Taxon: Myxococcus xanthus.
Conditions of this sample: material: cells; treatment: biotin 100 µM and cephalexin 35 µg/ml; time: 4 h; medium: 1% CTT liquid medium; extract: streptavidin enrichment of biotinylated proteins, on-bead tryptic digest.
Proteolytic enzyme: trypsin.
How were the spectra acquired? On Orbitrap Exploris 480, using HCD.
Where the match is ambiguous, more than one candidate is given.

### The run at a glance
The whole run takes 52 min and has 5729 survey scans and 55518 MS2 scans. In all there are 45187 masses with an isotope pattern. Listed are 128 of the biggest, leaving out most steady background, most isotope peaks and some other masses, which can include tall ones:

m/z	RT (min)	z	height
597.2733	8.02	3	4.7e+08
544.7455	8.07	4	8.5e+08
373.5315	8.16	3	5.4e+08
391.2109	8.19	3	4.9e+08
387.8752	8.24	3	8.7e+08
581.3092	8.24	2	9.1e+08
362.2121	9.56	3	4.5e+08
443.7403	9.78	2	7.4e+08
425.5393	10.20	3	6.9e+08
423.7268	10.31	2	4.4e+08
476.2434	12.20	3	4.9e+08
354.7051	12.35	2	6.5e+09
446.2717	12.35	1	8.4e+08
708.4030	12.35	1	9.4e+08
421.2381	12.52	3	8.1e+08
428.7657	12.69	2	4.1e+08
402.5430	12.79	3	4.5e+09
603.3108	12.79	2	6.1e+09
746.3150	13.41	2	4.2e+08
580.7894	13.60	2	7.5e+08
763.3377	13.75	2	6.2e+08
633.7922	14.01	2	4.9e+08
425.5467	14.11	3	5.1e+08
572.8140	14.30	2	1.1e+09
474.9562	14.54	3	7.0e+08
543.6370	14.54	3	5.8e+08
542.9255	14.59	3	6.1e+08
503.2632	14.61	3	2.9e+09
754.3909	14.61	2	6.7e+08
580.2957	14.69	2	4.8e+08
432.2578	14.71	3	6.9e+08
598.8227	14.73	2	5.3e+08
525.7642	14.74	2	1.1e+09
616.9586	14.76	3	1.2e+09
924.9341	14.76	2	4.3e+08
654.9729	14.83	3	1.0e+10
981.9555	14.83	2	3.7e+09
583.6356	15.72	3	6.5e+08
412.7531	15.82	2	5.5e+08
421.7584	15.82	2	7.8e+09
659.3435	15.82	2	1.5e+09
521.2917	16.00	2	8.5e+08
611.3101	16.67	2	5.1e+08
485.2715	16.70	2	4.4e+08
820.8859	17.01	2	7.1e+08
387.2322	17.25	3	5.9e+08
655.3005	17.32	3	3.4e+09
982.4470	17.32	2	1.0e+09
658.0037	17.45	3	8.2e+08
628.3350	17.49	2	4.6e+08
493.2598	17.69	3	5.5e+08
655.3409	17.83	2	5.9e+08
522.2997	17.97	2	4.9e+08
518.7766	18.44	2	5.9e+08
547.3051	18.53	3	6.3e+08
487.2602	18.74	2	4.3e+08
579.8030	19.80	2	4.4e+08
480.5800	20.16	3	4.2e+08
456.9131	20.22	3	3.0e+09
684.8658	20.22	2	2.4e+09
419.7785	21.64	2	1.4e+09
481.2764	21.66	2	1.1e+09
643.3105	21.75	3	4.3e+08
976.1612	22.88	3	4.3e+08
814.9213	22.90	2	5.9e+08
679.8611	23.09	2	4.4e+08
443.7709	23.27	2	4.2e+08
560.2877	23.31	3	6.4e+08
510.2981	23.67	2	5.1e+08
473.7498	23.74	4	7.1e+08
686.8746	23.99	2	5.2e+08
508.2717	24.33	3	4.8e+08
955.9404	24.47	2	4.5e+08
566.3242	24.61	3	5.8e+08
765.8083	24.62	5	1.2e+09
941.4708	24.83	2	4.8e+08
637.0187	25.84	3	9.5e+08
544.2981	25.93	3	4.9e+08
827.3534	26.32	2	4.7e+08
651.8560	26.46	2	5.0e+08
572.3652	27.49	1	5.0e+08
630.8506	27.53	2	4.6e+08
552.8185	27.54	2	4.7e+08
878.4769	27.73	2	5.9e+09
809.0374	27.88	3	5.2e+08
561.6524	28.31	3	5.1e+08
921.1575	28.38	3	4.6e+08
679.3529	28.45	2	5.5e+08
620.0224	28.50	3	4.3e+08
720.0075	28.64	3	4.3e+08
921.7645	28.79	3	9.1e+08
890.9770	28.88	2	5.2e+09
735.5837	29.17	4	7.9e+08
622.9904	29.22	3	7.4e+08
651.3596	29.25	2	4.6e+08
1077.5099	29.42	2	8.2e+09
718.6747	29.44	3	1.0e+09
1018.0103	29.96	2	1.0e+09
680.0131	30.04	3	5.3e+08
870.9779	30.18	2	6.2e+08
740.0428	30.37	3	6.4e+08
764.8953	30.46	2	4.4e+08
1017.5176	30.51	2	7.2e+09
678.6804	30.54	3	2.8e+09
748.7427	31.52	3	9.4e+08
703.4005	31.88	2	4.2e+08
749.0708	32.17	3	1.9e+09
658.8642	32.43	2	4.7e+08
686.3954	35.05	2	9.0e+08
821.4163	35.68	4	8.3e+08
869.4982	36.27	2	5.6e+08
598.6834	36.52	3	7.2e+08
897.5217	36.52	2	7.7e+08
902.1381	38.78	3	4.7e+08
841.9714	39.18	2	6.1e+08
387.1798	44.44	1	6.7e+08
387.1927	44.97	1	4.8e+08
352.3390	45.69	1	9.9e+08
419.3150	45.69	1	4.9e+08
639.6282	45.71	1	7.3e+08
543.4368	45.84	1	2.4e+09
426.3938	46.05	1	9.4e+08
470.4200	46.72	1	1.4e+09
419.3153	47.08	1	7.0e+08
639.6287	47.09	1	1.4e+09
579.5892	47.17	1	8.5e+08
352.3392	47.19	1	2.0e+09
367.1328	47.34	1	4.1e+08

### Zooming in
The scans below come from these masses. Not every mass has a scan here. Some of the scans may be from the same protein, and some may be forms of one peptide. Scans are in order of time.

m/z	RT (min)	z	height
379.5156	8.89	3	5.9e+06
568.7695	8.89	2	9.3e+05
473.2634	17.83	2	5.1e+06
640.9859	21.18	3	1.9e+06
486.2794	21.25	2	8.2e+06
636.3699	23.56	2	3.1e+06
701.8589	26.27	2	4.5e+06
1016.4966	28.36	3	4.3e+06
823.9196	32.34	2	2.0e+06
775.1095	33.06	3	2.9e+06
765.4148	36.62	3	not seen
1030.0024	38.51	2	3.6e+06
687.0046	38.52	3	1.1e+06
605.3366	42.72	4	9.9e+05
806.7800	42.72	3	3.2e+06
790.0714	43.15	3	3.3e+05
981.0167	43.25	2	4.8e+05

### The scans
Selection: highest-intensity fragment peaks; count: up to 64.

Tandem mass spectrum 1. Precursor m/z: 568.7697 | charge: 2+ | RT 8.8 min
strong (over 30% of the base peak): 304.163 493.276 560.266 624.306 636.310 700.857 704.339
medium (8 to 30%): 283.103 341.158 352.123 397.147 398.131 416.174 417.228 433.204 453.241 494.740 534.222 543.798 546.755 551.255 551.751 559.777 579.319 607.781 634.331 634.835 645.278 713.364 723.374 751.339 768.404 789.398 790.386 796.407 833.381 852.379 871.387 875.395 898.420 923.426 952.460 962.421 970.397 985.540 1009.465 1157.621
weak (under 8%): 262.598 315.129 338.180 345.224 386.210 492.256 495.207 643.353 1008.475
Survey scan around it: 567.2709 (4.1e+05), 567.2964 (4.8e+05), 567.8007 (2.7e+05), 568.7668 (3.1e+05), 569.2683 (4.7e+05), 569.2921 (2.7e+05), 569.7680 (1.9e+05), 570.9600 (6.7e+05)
Shortlist: {"TFSRPDEER": "fairly confident"}
Protein: histidine kinase (MXAN_0195, Q1DFU6)
Identified fragments: y2 at 304.163; y3-NH3 at 416.174; y3 at 433.204; b4 at 492.256; prec-NH3(2+) at 560.266; y5 at 645.278; b6 at 704.339; b7 at 833.381; y7-NH3 at 871.387; b8 at 962.421
Probably co-isolated: NTATDPYSGGR [z=2] - y6 at 636.310; y7 at 751.339; y8 at 852.379; y9 at 923.426

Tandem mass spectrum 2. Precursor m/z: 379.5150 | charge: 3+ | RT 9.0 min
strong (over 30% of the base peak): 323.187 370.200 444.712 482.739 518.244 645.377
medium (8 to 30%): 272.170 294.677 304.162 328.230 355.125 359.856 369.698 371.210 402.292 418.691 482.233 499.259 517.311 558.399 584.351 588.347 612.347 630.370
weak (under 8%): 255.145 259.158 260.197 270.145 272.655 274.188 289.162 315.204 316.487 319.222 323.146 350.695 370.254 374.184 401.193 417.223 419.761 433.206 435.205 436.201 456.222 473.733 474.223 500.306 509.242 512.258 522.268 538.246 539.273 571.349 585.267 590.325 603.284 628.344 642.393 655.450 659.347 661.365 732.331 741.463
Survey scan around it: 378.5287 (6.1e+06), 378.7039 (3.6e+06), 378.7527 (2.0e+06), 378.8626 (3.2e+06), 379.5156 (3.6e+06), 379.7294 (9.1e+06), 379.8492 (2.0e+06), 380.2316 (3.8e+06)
Shortlist: {"TFSRPDEER": "confident"}
Protein: histidine kinase (MXAN_0195, Q1DFU6)
Identified fragments: y2 at 304.162; y5(2+) at 323.146; y6(2+) at 401.193; y3 at 433.206; y7-NH3(2+) at 436.201; y7(2+) at 444.712; int(SRPD) at 456.222; y8-H2O(2+) at 509.242; y8(2+) at 518.244

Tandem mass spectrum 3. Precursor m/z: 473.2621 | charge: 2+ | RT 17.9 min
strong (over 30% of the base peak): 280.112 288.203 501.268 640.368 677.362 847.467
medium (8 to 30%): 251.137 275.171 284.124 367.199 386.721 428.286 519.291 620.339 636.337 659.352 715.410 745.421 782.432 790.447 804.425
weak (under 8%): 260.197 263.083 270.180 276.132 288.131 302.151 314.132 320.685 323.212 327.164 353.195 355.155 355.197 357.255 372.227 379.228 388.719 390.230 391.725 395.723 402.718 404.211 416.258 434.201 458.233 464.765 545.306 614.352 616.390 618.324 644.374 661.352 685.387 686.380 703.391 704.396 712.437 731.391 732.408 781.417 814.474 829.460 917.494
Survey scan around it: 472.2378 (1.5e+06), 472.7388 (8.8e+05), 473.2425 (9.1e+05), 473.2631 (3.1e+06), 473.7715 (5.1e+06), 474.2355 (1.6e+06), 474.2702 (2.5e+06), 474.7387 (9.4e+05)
Shortlist: {"MVAVEGLAR": "fairly confident"}
Protein: histidine kinase (MXAN_0195, Q1DFU6)
Identified fragments: b3 at 302.151; y4 at 416.258; y5 at 545.306; y6 at 644.374; y7 at 715.410; y8 at 814.474
Probably co-isolated: VGIGTFQPK [z=2] - b3 at 270.180; y4 at 519.291; y5 at 620.339; y6 at 677.362; y7 at 790.447; y8 at 847.467

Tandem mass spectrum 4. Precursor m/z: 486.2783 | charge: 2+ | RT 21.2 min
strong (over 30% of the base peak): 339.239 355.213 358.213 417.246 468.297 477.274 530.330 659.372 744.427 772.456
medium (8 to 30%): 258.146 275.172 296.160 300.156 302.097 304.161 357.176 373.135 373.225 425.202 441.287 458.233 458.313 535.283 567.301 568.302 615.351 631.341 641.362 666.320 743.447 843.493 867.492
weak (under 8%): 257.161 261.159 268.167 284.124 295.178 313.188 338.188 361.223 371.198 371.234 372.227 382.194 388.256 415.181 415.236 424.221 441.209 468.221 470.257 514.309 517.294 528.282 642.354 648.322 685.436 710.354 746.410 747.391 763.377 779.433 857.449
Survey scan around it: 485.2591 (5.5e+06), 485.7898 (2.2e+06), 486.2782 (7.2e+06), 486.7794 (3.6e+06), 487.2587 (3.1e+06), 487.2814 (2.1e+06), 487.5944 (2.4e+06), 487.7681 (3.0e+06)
Shortlist: {"QALELLER": "confident"}
Protein: histidine kinase (MXAN_0195, Q1DFU6)
Identified fragments: b3-H2O at 295.178; b3-NH3 at 296.160; y2 at 304.161; b3 at 313.188; y3 at 417.246; b4-H2O at 424.221; b4-NH3 at 425.202; prec-H2O(2+) at 477.274; y4 at 530.330; y5-H2O at 641.362; y5 at 659.372; y6 at 772.456; b7-H2O at 779.433; y7 at 843.493

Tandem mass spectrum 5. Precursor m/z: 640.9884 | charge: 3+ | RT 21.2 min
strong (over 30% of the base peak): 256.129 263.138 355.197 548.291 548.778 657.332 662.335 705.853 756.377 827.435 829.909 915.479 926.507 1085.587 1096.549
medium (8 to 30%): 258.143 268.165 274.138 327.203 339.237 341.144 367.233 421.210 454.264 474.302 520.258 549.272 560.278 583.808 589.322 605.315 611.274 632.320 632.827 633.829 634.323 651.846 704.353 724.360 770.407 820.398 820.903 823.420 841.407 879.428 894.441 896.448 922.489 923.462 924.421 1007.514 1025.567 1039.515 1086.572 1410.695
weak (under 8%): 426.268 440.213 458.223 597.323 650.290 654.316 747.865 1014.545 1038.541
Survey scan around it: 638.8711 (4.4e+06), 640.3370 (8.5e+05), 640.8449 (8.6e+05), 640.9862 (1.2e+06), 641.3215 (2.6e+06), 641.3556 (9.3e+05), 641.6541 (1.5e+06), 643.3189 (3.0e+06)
Shortlist: {"YVFTSGGIGPTHDDVTVR": "confident"}
Protein: Molybdopterin-binding protein (BHS09_16875, A0AAE6G035)
Identified fragments: b2 at 263.138; int(IGP) at 268.165; y7(2+) at 421.210; y4 at 474.302; y9(2+) at 520.258; y10(2+) at 548.778; y5 at 589.322; y11(2+) at 605.315; y12(2+) at 633.829; y13(2+) at 662.335; y6 at 704.353; y14(2+) at 705.853; y15-NH3(2+) at 747.865; y15(2+) at 756.377; y16-H2O(2+) at 820.903; y16(2+) at 829.909; y7 at 841.407; y17(2+) at 879.428; y9 at 1039.515; y10 at 1096.549; y14 at 1410.695
Probably co-isolated: SPAVVGLPNVDGR [z=2] - b3 at 256.129; b4 at 355.197; b5 at 454.264; y5 at 560.278; y6 at 657.332; y8 at 827.435; y9 at 926.507; y10 at 1025.567

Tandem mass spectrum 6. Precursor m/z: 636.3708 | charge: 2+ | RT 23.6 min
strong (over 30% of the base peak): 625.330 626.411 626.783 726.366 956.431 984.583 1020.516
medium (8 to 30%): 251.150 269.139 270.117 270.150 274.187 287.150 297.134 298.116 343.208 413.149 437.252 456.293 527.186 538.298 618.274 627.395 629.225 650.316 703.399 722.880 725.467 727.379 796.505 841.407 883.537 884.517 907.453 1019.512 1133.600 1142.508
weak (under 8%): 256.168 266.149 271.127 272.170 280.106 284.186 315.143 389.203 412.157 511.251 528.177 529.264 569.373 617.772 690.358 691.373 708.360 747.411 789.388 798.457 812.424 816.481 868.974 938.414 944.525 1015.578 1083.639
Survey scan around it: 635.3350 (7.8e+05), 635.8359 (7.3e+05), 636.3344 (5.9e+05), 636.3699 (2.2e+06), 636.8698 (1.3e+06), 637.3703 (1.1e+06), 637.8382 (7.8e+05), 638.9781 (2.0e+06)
Shortlist: {"TSVTSAVGLLPAR": "confident"}
Protein: Glucose-6-phosphate isomerase (pgi, Q1CX51)
Identified fragments: y3 at 343.208; b4 at 389.203; y4 at 456.293; b6-H2O at 529.264; y5 at 569.373; y7 at 725.467; y8 at 796.505; y9 at 883.537; y10 at 984.583

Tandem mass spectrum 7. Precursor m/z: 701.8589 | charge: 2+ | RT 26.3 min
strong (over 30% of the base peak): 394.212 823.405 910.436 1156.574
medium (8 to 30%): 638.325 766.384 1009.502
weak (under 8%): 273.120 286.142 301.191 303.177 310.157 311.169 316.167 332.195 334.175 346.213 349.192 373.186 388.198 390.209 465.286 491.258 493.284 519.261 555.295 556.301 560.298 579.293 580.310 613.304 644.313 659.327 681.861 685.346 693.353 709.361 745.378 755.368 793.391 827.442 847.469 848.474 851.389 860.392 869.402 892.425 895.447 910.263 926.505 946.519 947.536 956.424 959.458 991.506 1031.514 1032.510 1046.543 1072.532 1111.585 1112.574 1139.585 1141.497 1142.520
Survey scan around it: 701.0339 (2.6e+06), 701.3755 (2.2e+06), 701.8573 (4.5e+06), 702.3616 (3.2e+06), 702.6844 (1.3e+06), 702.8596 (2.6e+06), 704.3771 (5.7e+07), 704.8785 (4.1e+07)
Shortlist: {"FVFVSGGAFTSGAR": "confident"}
Protein: histidine kinase (MXAN_0195, Q1DFU6)
Identified fragments: int(SGGA) at 273.120; y3 at 303.177; int(FVS-H2O) at 316.167; int(FVS) at 334.175; int(VFV) at 346.213; y4-NH3 at 373.186; y4 at 390.209; b3 at 394.212; a4 at 465.286; y5 at 491.258; b4 at 493.284; b5 at 580.310; y6 at 638.325; y7 at 709.361; y8 at 766.384; y9 at 823.405; y10-H2O at 892.425; y10 at 910.436; y11 at 1009.502; y12 at 1156.574

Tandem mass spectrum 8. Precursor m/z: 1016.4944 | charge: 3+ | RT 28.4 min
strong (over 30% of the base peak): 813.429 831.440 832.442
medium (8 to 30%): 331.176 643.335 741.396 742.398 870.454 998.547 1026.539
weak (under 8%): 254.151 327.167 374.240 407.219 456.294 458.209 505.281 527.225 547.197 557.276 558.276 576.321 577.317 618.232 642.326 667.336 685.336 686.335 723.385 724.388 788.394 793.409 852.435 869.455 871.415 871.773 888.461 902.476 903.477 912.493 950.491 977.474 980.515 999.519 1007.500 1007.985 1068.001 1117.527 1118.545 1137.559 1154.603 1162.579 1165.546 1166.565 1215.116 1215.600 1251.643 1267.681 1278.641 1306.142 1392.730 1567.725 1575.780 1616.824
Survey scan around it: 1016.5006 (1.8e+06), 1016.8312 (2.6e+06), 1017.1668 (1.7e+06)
Shortlist: {"AEWC[+57.0215]APGVKPEIDNPDLQNVPMEPALR as its M+1 isotope": "fairly confident"}
Protein: histidine kinase (MXAN_0195, Q1DFU6)
Identified fragments: int(PGV) at 254.151; y7(2+) at 407.219; y4 at 456.294; b4 at 547.197; b5 at 618.232; int(PDLQNV) at 667.336; y14-H2O(2+) at 788.394; y7 at 813.429; y8 at 912.493; y9 at 1026.539; b19(2+) at 1068.001; b20(2+) at 1117.527; y10-NH3 at 1137.559; y10 at 1154.603; y22(2+) at 1215.116; y11 at 1267.681; b14 at 1567.725; y14-H2O at 1575.780

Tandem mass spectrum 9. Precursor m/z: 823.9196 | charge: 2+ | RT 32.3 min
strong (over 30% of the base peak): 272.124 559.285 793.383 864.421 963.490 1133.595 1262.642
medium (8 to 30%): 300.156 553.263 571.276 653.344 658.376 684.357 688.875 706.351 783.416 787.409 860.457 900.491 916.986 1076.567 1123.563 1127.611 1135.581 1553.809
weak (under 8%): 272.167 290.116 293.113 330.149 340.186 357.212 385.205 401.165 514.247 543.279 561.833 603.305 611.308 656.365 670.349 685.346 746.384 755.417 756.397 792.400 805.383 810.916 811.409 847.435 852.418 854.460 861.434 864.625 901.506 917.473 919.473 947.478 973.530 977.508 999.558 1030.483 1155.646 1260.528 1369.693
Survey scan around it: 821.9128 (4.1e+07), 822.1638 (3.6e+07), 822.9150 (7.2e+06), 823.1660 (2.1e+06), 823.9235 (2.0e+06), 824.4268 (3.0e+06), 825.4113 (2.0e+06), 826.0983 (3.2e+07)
Shortlist: {"GDVIEGLVASFPASER": "confident"}
Protein: histidine kinase (MXAN_0195, Q1DFU6)
Identified fragments: b3 at 272.124; int(IEG) at 300.156; a4 at 357.212; b4 at 385.205; b5 at 514.247; a6 at 543.279; b6-H2O at 553.263; y5 at 559.285; b6 at 571.276; a7 at 656.365; b7 at 684.357; y6 at 706.351; b8 at 783.416; y7 at 793.383; b9 at 854.460; y8 at 864.421; y9 at 963.490; y10 at 1076.567; y11 at 1133.595; y12 at 1262.642

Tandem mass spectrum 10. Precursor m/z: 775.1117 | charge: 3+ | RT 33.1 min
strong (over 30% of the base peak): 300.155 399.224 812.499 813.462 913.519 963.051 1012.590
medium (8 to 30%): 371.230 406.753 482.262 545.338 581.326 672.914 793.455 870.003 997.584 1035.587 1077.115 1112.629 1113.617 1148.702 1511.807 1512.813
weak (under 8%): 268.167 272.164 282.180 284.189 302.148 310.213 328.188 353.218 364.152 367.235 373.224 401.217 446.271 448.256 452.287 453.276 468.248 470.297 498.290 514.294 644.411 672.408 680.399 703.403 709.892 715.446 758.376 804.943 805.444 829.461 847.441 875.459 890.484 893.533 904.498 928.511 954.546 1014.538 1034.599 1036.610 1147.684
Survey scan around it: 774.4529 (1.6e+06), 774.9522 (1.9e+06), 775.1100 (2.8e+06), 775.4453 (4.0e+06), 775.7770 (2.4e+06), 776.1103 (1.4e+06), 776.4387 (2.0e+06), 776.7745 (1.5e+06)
Shortlist: {"VAEVVSLPLRFDGQPAVVSIAR": "confident"}
Protein: histidine kinase (MXAN_0195, Q1DFU6)
Identified fragments: int(PAV) at 268.167; a3 at 272.164; b3 at 300.155; int(EVV) at 328.188; int(PAVV) at 367.235; a4 at 371.230; b4 at 399.224; y8(2+) at 406.753; y4 at 446.271; a5 at 470.297; b5 at 498.290; y5 at 545.338; y6 at 644.411; b7-H2O at 680.399; y7 at 715.446; b15(2+) at 804.943; b15(2+) isotope at 805.444; y8 at 812.499; y15(2+) at 813.462; y16(2+) at 870.003; y17(2+) at 913.519; y18-NH3(2+) at 954.546; y18(2+) at 963.051; y10 at 997.584; y19(2+) at 1012.590; y20(2+) at 1077.115; y21(2+) at 1112.629; b14 at 1511.807; b14 isotope at 1512.813

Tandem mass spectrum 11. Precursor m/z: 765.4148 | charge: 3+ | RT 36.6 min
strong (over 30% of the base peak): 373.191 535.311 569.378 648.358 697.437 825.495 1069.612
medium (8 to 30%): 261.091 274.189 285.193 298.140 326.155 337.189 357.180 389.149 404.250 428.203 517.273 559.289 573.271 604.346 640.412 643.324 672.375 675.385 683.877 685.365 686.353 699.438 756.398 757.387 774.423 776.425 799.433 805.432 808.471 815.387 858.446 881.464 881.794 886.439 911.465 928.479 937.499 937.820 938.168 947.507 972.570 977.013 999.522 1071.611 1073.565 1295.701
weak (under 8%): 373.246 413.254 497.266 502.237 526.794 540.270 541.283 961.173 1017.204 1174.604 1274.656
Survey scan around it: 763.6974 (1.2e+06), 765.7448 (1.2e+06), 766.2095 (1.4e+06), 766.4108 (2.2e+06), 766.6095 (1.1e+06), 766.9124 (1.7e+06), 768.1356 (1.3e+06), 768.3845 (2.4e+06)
Shortlist: {"ALMEQLLEAPEPFQGAPVVVR": "confident"}
Protein: histidine kinase (MXAN_0195, Q1DFU6)
Identified fragments: int(ME) at 261.091; y2 at 274.189; y5(2+) at 285.193; int(EAP) at 298.140; int(MEQ) at 389.149; y8(2+) at 413.254; y10-NH3(2+) at 526.794; y10(2+) at 535.311; y5 at 569.378; b5 at 573.271; y6 at 640.412; y12(2+) at 648.358; y13(2+) at 683.877; b6 at 686.353; y7 at 697.437; b7 at 799.433; y8-NH3 at 808.471; y8 at 825.495; b8-NH3 at 911.465; b8 at 928.479; y9 at 972.570; b9 at 999.522; y10 at 1069.612; y12 at 1295.701

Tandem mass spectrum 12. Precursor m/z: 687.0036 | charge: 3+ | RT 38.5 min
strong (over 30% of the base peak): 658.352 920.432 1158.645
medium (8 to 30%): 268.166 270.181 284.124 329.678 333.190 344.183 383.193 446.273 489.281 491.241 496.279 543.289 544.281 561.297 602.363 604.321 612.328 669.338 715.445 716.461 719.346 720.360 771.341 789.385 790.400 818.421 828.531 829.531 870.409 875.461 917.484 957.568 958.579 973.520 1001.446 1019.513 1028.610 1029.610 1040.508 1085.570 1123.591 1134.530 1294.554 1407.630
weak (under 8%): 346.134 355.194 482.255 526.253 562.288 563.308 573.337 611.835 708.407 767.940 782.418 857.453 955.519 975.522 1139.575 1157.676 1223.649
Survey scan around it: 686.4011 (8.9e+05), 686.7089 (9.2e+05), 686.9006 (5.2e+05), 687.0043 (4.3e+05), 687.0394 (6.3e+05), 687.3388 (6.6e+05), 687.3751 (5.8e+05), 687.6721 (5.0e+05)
Shortlist: {"GLVPDAVLC[+57.0215]DVMMPDLTGR": "confident"}
Protein: histidine kinase (MXAN_0195, Q1DFU6)
Identified fragments: b3 at 270.181; int(PDA) at 284.124; y6(2+) at 329.678; y3 at 333.190; int(VPDA) at 383.193; y4 at 446.273; b5 at 482.255; int(PDAVL) at 496.279; y5-H2O at 543.289; y5-NH3 at 544.281; y5 at 561.297; y6 at 658.352; y7 at 789.385; y8 at 920.432; y9 at 1019.513; b10 at 1040.508; y10 at 1134.530; b11 at 1139.575; y11 at 1294.554; y12 at 1407.630
Probably co-isolated: TLEAEILLSAVGR [z=2] - b3 at 344.183; y5 at 489.281; y6 at 602.363; y7 at 715.445; y8 at 828.531; y9 at 957.568; y10 at 1028.610

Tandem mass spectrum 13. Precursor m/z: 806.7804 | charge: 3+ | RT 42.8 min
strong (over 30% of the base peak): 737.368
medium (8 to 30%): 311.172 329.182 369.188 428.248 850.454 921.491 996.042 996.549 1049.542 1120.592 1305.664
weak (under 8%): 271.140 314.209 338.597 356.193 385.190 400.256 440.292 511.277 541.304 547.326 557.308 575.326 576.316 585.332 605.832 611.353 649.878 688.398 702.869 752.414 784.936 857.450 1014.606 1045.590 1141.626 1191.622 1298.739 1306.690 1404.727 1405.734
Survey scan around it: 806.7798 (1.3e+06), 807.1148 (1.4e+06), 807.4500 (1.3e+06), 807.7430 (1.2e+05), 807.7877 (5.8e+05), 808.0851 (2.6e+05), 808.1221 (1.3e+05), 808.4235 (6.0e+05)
Shortlist: {"LSQVFLNLVVNAAQAIPEGAAHR": "confident"}
Protein: histidine kinase (MXAN_0195, Q1DFU6)
Identified fragments: int(AAQ) at 271.140; b3-H2O at 311.172; b3 at 329.182; int(VNAA) at 356.193; y7(2+) at 369.188; a4 at 400.256; b4 at 428.248; y5 at 511.277; a5 at 547.326; b5-H2O at 557.308; b5 at 575.326; b6 at 688.398; y14(2+) at 702.869; y7 at 737.368; y15(2+) at 752.414; y8 at 850.454; y17-NH3(2+) at 857.450; y9 at 921.491; y19(2+) at 996.042; y19(2+) isotope at 996.549; b9 at 1014.606; y20(2+) at 1045.590; y10 at 1049.542; y11 at 1120.592; y12 at 1191.622; b12 at 1298.739; y13 at 1305.664; y14 at 1404.727; y14 isotope at 1405.734

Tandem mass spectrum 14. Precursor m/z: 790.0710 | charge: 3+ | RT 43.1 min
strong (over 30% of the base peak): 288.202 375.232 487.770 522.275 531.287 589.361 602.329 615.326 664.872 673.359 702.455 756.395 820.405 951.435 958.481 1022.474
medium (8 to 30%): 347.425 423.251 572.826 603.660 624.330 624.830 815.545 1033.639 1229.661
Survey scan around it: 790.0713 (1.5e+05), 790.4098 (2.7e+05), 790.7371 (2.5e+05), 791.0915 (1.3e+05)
Shortlist: {"VSPLDVHAVLESVAMM[+15.9949]AANEIR": "fairly confident"}
Protein: histidine kinase (MXAN_0195, Q1DFU6)
Identified fragments: y2 at 288.202; y4 at 531.287; y5 at 602.329; b12-H2O(2+) at 615.326; b12(2+) at 624.330; b12(2+) isotope at 624.830; y6 at 673.359; y7-CH4SO at 756.395; y7 at 820.405; y8 at 951.435; y9 at 1022.474; b12-H2O at 1229.661

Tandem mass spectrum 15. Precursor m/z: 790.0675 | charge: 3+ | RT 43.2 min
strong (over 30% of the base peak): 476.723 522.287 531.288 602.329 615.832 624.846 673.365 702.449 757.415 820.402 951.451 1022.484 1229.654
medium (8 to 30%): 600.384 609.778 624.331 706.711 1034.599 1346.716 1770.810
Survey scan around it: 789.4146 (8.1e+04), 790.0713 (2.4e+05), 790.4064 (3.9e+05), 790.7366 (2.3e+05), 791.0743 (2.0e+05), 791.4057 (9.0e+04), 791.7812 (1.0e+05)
The same precursor as scan 14 and at about the same time. Shared peaks include scan 14's b12(2+), y4, y5, y6, y7, y8 and y9.
Shortlist: {"VSPLDVHAVLESVAMM[+15.9949]AANEIR": "fairly confident"}
Protein: histidine kinase (MXAN_0195, Q1DFU6)
Identified fragments: y4 at 531.288; y5 at 602.329; b12(2+) at 624.331; y6 at 673.365; y7 at 820.402; y8 at 951.451; y9 at 1022.484; b12-H2O at 1229.654; b13 at 1346.716

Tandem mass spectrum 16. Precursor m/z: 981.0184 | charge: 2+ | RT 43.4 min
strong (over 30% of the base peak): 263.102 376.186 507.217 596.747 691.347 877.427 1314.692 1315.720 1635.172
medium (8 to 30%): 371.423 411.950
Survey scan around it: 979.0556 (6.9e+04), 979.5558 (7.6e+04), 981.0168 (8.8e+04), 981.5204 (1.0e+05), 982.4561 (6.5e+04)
Shortlist: {"DFLASIPNLLLEKPFDE": "fairly confident"}
Protein: histidine kinase (MXAN_0195, Q1DFU6)
Identified fragments: b2 at 263.102; b3 at 376.186; y7 at 877.427; y11 at 1314.692

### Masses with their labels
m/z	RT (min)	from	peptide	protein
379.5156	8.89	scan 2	TFSRPDEER	histidine kinase (Q1DFU6)
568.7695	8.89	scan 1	TFSRPDEER	histidine kinase (Q1DFU6)
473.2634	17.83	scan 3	MVAVEGLAR	histidine kinase (Q1DFU6)
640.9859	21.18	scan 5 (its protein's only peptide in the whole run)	YVFTSGGIGPTHDDVTVR	Molybdopterin-binding protein (A0AAE6G035) (rests on one peptide)
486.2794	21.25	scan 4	QALELLER	histidine kinase (Q1DFU6)
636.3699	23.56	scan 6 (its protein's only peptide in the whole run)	TSVTSAVGLLPAR	pgi (rests on one peptide)
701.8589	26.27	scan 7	FVFVSGGAFTSGAR	histidine kinase (Q1DFU6)
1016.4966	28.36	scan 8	AEWC[+57.0215]APGVKPEIDNPDLQNVPMEPALR as its M+1 isotope	histidine kinase (Q1DFU6)
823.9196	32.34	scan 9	GDVIEGLVASFPASER	histidine kinase (Q1DFU6)
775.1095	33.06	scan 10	VAEVVSLPLRFDGQPAVVSIAR	histidine kinase (Q1DFU6)
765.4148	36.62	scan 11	ALMEQLLEAPEPFQGAPVVVR	histidine kinase (Q1DFU6)
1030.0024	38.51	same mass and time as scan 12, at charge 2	GLVPDAVLC[+57.0215]DVMMPDLTGR	histidine kinase (Q1DFU6)
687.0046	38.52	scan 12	GLVPDAVLC[+57.0215]DVMMPDLTGR	histidine kinase (Q1DFU6)
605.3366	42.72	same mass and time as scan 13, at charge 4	LSQVFLNLVVNAAQAIPEGAAHR	histidine kinase (Q1DFU6)
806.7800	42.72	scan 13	LSQVFLNLVVNAAQAIPEGAAHR	histidine kinase (Q1DFU6)
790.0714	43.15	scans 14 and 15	VSPLDVHAVLESVAMM[+15.9949]AANEIR	histidine kinase (Q1DFU6)
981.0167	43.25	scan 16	DFLASIPNLLLEKPFDE	histidine kinase (Q1DFU6)

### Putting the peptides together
- Scans 1, 2, 3, 4, 7, 8, 9, 10, 11, 12, 13, 14, 15 and 16: 12 peptides of histidine kinase (MXAN_0195, Q1DFU6). These scans cover residues 214-240, 249-264, 393-413, 438-446, 541-562, 661-691, 713-735, 874-900 and 917-947 of its 967 residues.